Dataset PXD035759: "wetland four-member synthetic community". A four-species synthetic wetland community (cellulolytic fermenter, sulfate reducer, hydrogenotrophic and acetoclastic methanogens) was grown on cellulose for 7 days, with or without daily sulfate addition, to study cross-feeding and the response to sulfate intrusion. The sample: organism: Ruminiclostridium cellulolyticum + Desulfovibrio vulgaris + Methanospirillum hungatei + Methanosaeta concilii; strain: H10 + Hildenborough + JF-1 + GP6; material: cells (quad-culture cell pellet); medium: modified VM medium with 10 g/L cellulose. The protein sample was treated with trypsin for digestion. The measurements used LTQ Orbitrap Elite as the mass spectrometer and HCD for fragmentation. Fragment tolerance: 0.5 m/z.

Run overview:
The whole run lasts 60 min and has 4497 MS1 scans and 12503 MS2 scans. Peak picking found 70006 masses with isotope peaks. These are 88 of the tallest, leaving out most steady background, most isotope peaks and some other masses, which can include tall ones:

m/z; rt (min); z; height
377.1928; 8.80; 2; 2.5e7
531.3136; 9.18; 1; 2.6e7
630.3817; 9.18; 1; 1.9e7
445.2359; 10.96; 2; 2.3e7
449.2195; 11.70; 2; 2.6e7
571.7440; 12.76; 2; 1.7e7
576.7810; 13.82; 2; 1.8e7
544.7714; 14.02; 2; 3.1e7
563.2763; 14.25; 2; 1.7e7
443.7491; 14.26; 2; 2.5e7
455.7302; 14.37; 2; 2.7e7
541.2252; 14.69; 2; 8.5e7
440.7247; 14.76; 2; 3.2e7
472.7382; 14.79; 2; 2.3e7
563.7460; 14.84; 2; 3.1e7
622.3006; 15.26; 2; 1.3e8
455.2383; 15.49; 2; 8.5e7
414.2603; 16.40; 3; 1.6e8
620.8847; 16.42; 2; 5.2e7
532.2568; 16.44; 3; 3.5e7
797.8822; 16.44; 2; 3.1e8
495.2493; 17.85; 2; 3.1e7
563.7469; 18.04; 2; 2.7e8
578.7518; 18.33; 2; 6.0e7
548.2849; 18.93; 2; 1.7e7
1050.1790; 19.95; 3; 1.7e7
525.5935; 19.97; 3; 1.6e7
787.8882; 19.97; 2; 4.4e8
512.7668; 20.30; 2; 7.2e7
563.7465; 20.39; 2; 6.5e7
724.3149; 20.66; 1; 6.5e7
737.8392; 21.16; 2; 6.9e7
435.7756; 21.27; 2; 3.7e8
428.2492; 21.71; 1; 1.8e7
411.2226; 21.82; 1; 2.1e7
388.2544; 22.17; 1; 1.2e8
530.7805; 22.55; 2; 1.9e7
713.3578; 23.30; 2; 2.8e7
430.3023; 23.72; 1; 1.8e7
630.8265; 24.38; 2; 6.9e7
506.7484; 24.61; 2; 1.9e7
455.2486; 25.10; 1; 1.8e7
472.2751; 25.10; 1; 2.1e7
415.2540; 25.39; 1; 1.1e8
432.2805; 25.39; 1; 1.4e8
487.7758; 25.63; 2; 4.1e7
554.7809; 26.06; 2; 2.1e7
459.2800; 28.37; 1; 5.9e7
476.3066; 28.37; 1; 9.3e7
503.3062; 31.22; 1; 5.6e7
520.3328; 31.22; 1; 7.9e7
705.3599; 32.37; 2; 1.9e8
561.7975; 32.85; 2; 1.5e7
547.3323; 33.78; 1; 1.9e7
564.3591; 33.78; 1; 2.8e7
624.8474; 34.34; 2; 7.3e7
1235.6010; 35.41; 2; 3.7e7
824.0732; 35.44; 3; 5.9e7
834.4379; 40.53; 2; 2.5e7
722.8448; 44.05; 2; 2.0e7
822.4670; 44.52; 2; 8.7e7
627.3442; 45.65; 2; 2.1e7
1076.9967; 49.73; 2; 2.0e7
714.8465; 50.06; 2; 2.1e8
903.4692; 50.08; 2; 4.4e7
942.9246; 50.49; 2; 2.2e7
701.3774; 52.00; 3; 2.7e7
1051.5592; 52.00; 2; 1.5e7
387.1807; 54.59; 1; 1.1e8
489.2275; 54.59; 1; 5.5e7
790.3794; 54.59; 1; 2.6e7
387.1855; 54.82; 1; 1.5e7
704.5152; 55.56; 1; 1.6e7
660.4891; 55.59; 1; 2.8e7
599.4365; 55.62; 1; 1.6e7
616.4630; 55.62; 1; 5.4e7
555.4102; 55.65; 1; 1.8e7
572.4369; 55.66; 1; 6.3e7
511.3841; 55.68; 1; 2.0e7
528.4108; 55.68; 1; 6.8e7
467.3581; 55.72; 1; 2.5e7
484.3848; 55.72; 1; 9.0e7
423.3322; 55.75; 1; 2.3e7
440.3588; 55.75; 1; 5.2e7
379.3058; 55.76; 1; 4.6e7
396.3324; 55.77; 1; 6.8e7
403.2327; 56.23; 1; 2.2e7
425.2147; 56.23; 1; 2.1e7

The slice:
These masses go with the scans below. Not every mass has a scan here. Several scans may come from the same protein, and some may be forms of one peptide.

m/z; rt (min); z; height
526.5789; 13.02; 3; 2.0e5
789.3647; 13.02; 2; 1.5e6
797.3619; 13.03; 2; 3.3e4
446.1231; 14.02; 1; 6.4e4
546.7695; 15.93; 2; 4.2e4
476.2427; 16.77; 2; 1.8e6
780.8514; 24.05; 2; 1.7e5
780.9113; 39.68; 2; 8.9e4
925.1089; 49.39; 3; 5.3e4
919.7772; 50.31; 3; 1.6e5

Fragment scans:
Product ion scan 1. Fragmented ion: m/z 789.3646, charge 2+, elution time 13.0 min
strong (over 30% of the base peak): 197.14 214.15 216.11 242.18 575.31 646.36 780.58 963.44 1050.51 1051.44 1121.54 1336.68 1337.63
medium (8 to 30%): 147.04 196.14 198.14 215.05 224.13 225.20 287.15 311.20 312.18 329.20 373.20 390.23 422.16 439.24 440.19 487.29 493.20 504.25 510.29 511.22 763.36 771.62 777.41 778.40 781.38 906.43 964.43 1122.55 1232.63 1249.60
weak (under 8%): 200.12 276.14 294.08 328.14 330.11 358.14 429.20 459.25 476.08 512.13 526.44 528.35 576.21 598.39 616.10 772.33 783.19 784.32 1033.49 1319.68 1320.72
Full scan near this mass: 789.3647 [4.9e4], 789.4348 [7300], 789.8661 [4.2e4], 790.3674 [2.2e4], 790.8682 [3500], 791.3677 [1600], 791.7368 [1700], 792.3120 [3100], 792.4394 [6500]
Marked peaks: 214.15: a2 | 1050.51: y10 | 780.58: precursor-H2O^2+ | 1121.54: y11 | 1336.68: y13 | 242.18: b2 | 575.31: y5 | 1337.63: y13 iso1 | 963.44: y9 | 1051.44: y10 iso1 | 646.36: y6 | 504.25: y4 | 511.22: b5-NH3 | 777.41: y7 | 440.19: b4-NH3 | 1122.55: y11 iso1 | 329.20: b3 | 311.20: b3-H2O | 439.24: b4-H2O | 964.43: y9 iso1 | 225.20: b2-NH3 | 1249.60: y12 | 390.23: y3 | 510.29: b5-H2O | 224.13: b2-H2O | 906.43: y8 | 1232.63: y12-NH3 | 778.40: y7 iso1 | 487.29: y4-NH3 | 147.04: y1 | 373.20: y3-NH3 | 1319.68: y13-NH3 | 276.14: y2 | 1033.49: y10-NH3 | 528.35: b5 | 784.32: b8-NH3 | 512.13: b5-NH3 iso1 | 576.21: y5 iso1 | 598.39: b6-NH3 | 429.20: a4 | 1320.72: y13-NH3 iso1
Interpretation: QISQASGEMAANNEK (confidence 99%)

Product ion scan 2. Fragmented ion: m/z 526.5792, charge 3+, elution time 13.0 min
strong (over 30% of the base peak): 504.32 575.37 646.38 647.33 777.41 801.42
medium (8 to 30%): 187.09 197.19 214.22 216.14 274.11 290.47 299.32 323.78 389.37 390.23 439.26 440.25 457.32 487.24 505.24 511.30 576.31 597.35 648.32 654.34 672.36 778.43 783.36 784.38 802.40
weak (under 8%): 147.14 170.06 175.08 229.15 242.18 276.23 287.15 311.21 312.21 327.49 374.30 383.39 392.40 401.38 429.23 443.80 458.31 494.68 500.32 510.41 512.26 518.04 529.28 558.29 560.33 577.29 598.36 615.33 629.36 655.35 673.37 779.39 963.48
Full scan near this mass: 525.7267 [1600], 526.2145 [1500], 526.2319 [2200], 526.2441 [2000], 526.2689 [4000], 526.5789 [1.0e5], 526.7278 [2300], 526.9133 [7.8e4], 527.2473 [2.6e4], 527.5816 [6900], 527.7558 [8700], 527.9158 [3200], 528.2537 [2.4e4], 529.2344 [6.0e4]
The same neutral mass as scan 1, at another charge and at about the same time. The peaks in common include scan 1's y1, y2, y3, y4, y5, y6, y7 and y9.
Marked peaks: 646.38: y6 | 575.37: y5 | 777.41: y7 | 647.33: y6 iso1 | 801.42: b8 | 504.32: y4 | 576.31: y5 iso1 | 778.43: y7 iso1 | 802.40: b8 iso1 | 511.30: b5-NH3 | 389.37: y7^2+ | 390.23: y3 | 214.22: a2 | 505.24: y4 iso1 | 457.32: b4 | 672.36: b7 | 439.26: b4-H2O | 323.78: y6^2+ | 654.34: b7-H2O | 487.24: y4-NH3 | 597.35: b6-H2O | 963.48: y9 | 276.23: y2 | 512.26: b5-NH3 iso1 | 510.41: b5-H2O | 500.32: a5 | 558.29: y5-NH3 | 311.21: b3-H2O | 615.33: b6 | 401.38: b8^2+ | 629.36: y6-NH3 | 242.18: b2 | 147.14: y1 | 673.37: b7 iso1
Interpretation: QISQASGEMAANNEK (confidence 99%)

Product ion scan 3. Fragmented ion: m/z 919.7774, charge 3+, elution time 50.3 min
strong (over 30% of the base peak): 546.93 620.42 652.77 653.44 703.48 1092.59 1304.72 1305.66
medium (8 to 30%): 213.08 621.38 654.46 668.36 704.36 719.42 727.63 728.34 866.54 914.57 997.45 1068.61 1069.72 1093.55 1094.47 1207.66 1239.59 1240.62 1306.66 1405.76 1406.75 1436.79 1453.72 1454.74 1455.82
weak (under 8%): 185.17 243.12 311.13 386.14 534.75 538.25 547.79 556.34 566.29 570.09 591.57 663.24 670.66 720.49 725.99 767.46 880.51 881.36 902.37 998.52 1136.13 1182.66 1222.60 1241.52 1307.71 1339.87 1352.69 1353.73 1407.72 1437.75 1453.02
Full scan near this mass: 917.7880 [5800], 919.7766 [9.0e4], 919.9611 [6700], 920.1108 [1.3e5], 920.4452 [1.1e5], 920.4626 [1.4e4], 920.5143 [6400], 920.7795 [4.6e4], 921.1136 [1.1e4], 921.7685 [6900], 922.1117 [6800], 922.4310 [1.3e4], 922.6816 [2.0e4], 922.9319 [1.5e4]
Marked peaks: 1304.72: y12 | 1305.66: y12 iso1 | 1092.59: y10 | 546.93: y10^2+ | 620.42: b11^2+ | 703.48: y13^2+ | 652.77: y12^2+ | 1093.55: y10 iso1 | 727.63: b13^2+ | 1239.59: b11 | 1453.72: b13 | 1240.62: b11 iso1 | 1405.76: y13 | 1068.61: b9 | 719.42: b6 | 1454.74: b13 iso1 | 866.54: b7 | 997.45: b8 | 1069.72: b9 iso1 | 1406.75: y13 iso1 | 1207.66: y11 | 1436.79: b13-NH3 | 566.29: y5 | 1182.66: b10 | 243.12: b4^2+ | 720.49: b6 iso1 | 1352.69: b12 | 556.34: b5 | 880.51: y8 | 1222.60: b11-NH3 | 998.52: b8 iso1 | 534.75: b9^2+ | 1437.75: b13-NH3 iso1
Interpretation: KQLDAYFMANGLTPDPDNSLANAYK (confidence 98%)

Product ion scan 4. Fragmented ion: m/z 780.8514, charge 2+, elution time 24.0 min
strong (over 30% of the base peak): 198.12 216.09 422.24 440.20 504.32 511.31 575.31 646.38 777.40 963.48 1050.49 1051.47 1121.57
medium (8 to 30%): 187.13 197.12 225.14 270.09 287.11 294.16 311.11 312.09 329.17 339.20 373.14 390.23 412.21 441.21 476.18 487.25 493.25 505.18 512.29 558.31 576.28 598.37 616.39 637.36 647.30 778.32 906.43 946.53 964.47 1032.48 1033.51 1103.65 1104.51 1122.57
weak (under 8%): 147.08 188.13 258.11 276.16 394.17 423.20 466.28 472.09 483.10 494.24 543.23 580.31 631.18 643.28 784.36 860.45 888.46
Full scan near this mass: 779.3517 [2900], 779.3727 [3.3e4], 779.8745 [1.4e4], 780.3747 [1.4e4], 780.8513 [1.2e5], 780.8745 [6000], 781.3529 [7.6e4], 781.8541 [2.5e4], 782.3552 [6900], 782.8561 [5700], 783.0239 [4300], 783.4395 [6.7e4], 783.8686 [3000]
Compared with scan 1, this peptide measures about 17.03 Da lighter. Shared peaks include that scan's y4, y5, y6, y7, y8, y9, y10 and y11. Shifted by that mass: that scan's b2 to 225.14, b3 to 312.09, b5 to 511.31.
Marked peaks: 1050.49: y10 | 511.31: b5 | 440.20: b4 | 575.31: y5 | 963.48: y9 | 1121.57: y11 | 422.24: b4-H2O | 777.40: y7 | 646.38: y6 | 504.32: y4 | 1051.47: y10 iso1 | 390.23: y3 | 312.09: b3 | 778.32: y7 iso1 | 225.14: b2 | 964.47: y9 iso1 | 1122.57: y11 iso1 | 906.43: y8 | 197.12: a2 | 598.37: b6 | 1033.51: y10-NH3 | 487.25: y4-NH3 | 647.30: y6 iso1 | 412.21: a4 | 1104.51: y11-NH3 | 441.21: b4 iso1 | 294.16: b3-H2O | 558.31: y5-NH3 | 576.28: y5 iso1 | 637.36: b7-H2O | 373.14: y3-NH3 | 512.29: b5 iso1 | 493.25: b5-H2O | 505.18: y4 iso1 | 1032.48: y10-H2O | 580.31: b6-H2O | 784.36: b8 | 276.16: y2 | 258.11: y2-H2O | 147.08: y1 | 888.46: y8-H2O
Interpretation: [-17.0265]-QISQASGEMAANNEK (confidence 99%)

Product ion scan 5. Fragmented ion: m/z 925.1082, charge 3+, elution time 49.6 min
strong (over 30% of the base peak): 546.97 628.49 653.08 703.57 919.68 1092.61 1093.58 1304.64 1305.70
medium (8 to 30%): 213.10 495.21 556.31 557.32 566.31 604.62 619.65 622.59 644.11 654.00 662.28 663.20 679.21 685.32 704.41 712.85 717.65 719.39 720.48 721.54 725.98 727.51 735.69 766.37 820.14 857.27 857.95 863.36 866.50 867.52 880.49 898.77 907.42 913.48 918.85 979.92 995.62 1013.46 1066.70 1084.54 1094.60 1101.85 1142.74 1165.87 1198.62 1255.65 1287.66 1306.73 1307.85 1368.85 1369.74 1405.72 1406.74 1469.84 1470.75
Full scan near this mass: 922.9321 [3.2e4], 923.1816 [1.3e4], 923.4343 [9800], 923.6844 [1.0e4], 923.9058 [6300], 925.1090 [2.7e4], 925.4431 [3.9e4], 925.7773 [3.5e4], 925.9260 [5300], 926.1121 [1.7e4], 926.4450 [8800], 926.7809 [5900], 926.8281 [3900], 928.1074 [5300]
Relative to scan 3, this peptide measures about 15.99 Da heavier. The peaks in common include scan 3's y5, y8, y10, y10^2+, y12, y12^2+, y13 and y13^2+. Shifted by that mass, divided by the ion's charge: that scan's b8 to 1013.46, b9 to 1084.54, b10 to 1198.62, b11 to 1255.65, b11^2+ to 628.49.
Marked peaks: 1304.64: y12 | 653.08: y12^2+ | 1305.70: y12 iso1 | 1092.61: y10 | 546.97: y10^2+ | 703.57: y13^2+ | 628.49: b11^2+ | 1093.58: y10 iso1 | 735.69: b13^2+ | 1405.72: y13 | 1469.84: b13 | 1406.74: y13 iso1 | 1255.65: b11 | 1470.75: b13 iso1 | 995.62: y9 or b18-H2O^2+ | 719.39: b6 | 880.49: y8 | 1287.66: y12-NH3 | 866.50: b7 | 556.31: b5 | 1368.85: b12 | 1369.74: b12 iso1 | 566.31: y5 | 495.21: y4 | 1084.54: b9 | 1013.46: b8 | 1198.62: b10 | 766.37: y7 | 720.48: b6 iso1
Interpretation: KQLDAYFM[+15.9949]ANGLTPDPDNSLANAYK (confidence 99%)

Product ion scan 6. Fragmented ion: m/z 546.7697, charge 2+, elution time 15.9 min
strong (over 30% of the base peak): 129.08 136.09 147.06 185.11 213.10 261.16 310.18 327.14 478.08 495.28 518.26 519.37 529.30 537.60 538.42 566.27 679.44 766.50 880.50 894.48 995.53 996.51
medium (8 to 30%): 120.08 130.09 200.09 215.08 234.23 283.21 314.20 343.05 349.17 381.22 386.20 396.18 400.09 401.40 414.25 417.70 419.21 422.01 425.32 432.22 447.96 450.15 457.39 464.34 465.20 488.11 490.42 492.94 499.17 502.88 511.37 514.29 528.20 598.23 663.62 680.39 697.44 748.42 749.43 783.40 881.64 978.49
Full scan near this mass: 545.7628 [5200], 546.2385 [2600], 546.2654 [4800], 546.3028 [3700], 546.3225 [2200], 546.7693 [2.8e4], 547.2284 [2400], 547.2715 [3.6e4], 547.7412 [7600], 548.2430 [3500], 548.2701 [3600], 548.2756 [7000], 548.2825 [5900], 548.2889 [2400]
Against scan 5, the neutral mass is about 1680.78 Da lighter. The peaks in common include that scan's y4, y5, y7 and y8.
Marked peaks: 995.53: y9 | 880.50: y8 | 213.10: b2 | 996.51: y9 iso1 | 766.50: y7 | 566.27: y5 | 537.60: precursor-H2O^2+ | 185.11: a2 | 327.14: b3 | 147.06: y1 | 136.09: imm(Y) | 495.28: y4 | 129.08: y1-H2O | 679.44: y6 | 310.18: y2 | 881.64: y8 iso1 | 414.25: b4 | 748.42: y7-H2O | 381.22: y3 | 680.39: y6 iso1 | 978.49: y9-NH3 | 396.18: b4-H2O | 783.40: b8 | 598.23: b6 | 386.20: a4
Interpretation: PDNSLANAYK (confidence 99%)

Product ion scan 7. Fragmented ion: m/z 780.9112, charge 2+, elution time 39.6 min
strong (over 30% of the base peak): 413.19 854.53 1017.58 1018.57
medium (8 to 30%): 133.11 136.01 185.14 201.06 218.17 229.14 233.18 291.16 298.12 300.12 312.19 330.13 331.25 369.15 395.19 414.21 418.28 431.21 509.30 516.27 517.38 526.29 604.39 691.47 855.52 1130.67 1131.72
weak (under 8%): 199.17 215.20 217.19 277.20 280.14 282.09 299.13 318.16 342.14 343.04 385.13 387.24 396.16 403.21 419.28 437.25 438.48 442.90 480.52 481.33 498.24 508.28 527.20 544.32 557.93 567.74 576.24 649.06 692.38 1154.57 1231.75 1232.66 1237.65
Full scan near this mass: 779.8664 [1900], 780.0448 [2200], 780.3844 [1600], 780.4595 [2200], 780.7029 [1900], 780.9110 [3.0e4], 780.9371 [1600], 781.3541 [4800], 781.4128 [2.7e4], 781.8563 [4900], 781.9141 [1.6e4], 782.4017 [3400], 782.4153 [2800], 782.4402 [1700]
Marked peaks: 1017.58: y9 | 1018.57: y9 iso1 | 854.53: y8 | 413.19: b4-H2O | 691.47: y7 | 418.28: y4 | 1130.67: y10 | 229.14: b2 | 855.52: y8 iso1 | 1131.72: y10 iso1 | 431.21: b4 | 604.39: y6 | 331.25: y3 | 516.27: a5 | 201.06: a2 or y2-NH3 | 414.21: b4-H2O iso1 | 136.01: imm(Y) | 312.19: b3-H2O | 509.30: y9^2+ | 218.17: y2 | 526.29: b5-H2O | 517.38: y5 | 330.13: b3 | 1231.75: y11 | 1232.66: y11 iso1 | 419.28: y4 iso1 | 692.38: y7 iso1 | 403.21: a4 | 544.32: b5
Interpretation: LDTTIYYSSVSLAK (confidence 99%)

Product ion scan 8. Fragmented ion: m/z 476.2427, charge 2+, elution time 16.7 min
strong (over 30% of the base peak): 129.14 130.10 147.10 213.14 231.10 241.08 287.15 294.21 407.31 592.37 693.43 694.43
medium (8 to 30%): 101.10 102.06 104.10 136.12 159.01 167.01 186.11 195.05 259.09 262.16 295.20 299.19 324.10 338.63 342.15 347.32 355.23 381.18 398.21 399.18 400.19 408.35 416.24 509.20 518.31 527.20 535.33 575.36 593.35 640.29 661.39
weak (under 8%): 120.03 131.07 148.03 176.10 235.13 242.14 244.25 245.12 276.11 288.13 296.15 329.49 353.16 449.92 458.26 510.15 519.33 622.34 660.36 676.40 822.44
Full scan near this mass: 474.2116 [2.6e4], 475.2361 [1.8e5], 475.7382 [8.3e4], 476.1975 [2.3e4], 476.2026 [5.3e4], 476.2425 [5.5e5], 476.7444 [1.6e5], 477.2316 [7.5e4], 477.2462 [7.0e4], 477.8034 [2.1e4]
Marked peaks: 693.43: y6 | 294.21: y2 | 592.37: y5 | 147.10: y1 | 407.31: y3 | 231.10: a2 | 129.14: y1-H2O | 241.08: b2-H2O | 694.43: y6 iso1 | 342.15: b3-H2O | 347.32: y6^2+ | 102.06: a1 | 593.35: y5 iso1 | 535.33: y4 | 259.09: b2 | 527.20: b5-H2O | 518.31: y4-NH3 | 575.36: y5-NH3 | 408.35: y3 iso1 | 640.29: b6-H2O | 276.11: y2-H2O | 676.40: y6-NH3 | 120.03: imm(F) | 822.44: y7 | 519.33: y4-NH3 iso1
Interpretation: EETGQIFK (confidence 99%)

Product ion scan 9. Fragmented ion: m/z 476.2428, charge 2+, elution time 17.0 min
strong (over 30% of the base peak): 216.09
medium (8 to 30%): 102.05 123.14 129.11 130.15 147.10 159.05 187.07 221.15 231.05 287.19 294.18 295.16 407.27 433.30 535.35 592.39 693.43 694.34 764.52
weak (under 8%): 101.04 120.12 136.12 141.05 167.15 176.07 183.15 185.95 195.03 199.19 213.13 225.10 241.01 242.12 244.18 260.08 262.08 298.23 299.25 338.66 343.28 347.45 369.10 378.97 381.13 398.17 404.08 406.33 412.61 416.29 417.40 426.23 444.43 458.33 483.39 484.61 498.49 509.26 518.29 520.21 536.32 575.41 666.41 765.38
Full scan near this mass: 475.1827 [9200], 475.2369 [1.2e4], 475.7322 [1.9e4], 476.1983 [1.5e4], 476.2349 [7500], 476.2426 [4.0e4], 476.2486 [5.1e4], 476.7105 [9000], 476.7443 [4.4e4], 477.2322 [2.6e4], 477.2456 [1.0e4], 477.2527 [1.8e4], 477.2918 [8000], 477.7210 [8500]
Same precursor as scan 8 and at about the same time. Shared peaks include scan 8's y1, y2, y3, y4, y5 and y6.
Marked peaks: 147.10: y1 | 592.39: y5 | 693.43: y6 | 294.18: y2 | 129.11: y1-H2O | 694.34: y6 iso1 | 102.05: a1 | 407.27: y3 | 231.05: a2 | 535.35: y4 | 241.01: b2-H2O | 120.12: imm(F) | 575.41: y5-NH3 | 518.29: y4-NH3
Interpretation: EETGQIFK (confidence 99%)

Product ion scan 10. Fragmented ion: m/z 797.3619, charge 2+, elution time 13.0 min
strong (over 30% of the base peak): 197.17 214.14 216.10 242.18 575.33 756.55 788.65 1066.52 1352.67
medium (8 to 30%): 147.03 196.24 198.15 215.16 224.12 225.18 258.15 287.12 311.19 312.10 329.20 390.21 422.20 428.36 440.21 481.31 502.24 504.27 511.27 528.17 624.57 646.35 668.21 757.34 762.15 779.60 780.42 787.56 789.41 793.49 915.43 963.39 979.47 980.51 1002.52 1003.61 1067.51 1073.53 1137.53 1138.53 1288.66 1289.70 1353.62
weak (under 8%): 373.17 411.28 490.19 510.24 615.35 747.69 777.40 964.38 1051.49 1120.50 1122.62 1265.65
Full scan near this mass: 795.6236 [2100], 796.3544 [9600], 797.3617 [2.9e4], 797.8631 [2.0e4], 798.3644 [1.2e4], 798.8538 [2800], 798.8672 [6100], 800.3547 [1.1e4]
Against scan 2, this peptide measures about 15.99 Da heavier. Shared peaks include that scan's b2, b6, y1, y3, y4, y5 and y6. Shifted by that mass: that scan's y7 to 793.49, y9 to 979.47.
Marked peaks: 214.14: a2 | 788.65: precursor-H2O^2+ | 1066.52: y10 | 242.18: b2 | 1352.67: y13 | 575.33: y5 | 1002.52: b10-NH3 | 504.27: y4 | 646.35: y6 | 1137.53: y11 | 511.27: b5-NH3 | 1067.51: y10 iso1 | 979.47: y9 | 1073.53: b11-NH3 | 311.19: b3-H2O | 440.21: b4-NH3 | 793.49: y7 | 329.20: b3 | 1353.62: y13 iso1 | 225.18: b2-NH3 | 390.21: y3 | 1138.53: y11 iso1 | 224.12: b2-H2O | 147.03: y1 | 258.15: y2-H2O | 1003.61: b10-NH3 iso1 | 980.51: y9 iso1 | 490.19: y9^2+ | 615.35: b6 | 1265.65: y12 | 1120.50: y11-NH3 | 373.17: y3-NH3 | 510.24: b5-H2O
Interpretation: QISQASGEM[+15.9949]AANNEK (confidence 99%)

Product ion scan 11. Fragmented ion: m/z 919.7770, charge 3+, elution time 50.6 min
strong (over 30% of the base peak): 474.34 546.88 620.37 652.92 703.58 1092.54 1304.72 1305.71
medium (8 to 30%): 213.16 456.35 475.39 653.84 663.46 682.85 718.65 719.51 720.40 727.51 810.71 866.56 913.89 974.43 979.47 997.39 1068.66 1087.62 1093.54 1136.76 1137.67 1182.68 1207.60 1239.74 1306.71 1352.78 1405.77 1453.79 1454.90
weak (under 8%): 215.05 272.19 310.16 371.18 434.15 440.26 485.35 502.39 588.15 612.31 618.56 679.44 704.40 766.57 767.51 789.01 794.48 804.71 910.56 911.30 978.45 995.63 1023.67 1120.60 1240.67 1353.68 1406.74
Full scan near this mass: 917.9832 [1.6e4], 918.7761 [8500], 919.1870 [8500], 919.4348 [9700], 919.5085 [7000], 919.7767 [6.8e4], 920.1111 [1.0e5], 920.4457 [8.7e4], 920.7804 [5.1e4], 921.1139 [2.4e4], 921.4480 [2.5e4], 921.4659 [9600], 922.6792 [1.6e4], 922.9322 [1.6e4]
The same precursor as scan 3 and at about the same time. The peaks in common include scan 3's b13^2+, y10, y10^2+, y11, y12, y12^2+, y13 and y13^2+.
Marked peaks: 1304.72: y12 | 652.92: y12^2+ | 1092.54: y10 | 1305.71: y12 iso1 | 703.58: y13^2+ | 546.88: y10^2+ | 620.37: b11^2+ | 727.51: b13^2+ | 1093.54: y10 iso1 | 1453.79: b13 | 913.89: precursor-H2O^3+ | 1405.77: y13 | 866.56: b7 | 718.65: b13-H2O^2+ | 1239.74: b11 | 1182.68: b10 | 1068.66: b9 | 1087.62: b20-H2O^2+ | 1454.90: b13 iso1 | 1352.78: b12 | 1207.60: y11 | 766.57: y7 | 1240.67: b11 iso1 | 310.16: y2 | 1406.74: y13 iso1 | 995.63: y9 | 1353.68: b12 iso1 | 679.44: y6 | 485.35: b4
Interpretation: KQLDAYFMANGLTPDPDNSLANAYK (confidence 99%)

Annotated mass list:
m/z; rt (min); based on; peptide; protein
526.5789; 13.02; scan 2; QISQASGEMAANNEK; Methyl-accepting chemotaxis sensory transducer (B8I689)
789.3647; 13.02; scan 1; QISQASGEMAANNEK; Methyl-accepting chemotaxis sensory transducer (B8I689)
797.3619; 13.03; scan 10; QISQASGEM[+15.9949]AANNEK; Methyl-accepting chemotaxis sensory transducer (B8I689)
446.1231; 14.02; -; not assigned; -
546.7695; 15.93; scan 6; PDNSLANAYK; Extracellular solute-binding protein family 5 (B8I2X6)
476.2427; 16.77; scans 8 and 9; EETGQIFK; Methyl-accepting chemotaxis sensory transducer (B8I689)
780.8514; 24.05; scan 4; [-17.0265]-QISQASGEMAANNEK; Methyl-accepting chemotaxis sensory transducer (B8I689)
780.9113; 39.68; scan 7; LDTTIYYSSVSLAK; Methyl-accepting chemotaxis sensory transducer (B8I689)
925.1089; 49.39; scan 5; KQLDAYFM[+15.9949]ANGLTPDPDNSLANAYK; Extracellular solute-binding protein family 5 (B8I2X6)
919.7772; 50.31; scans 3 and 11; KQLDAYFMANGLTPDPDNSLANAYK; Extracellular solute-binding protein family 5 (B8I2X6)

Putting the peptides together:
- Scans 1, 2, 4, 7, 8, 9 and 10: 3 peptides of Methyl-accepting chemotaxis sensory transducer (Ccel_2526, B8I689). These scans cover residues 159-166, 278-291 and 410-424 of its 680 residues.
- Scans 3, 5, 6 and 11: 2 peptides of Extracellular solute-binding protein family 5 (Ccel_1768, B8I2X6). These scans cover residues 469-493 of its 579 residues.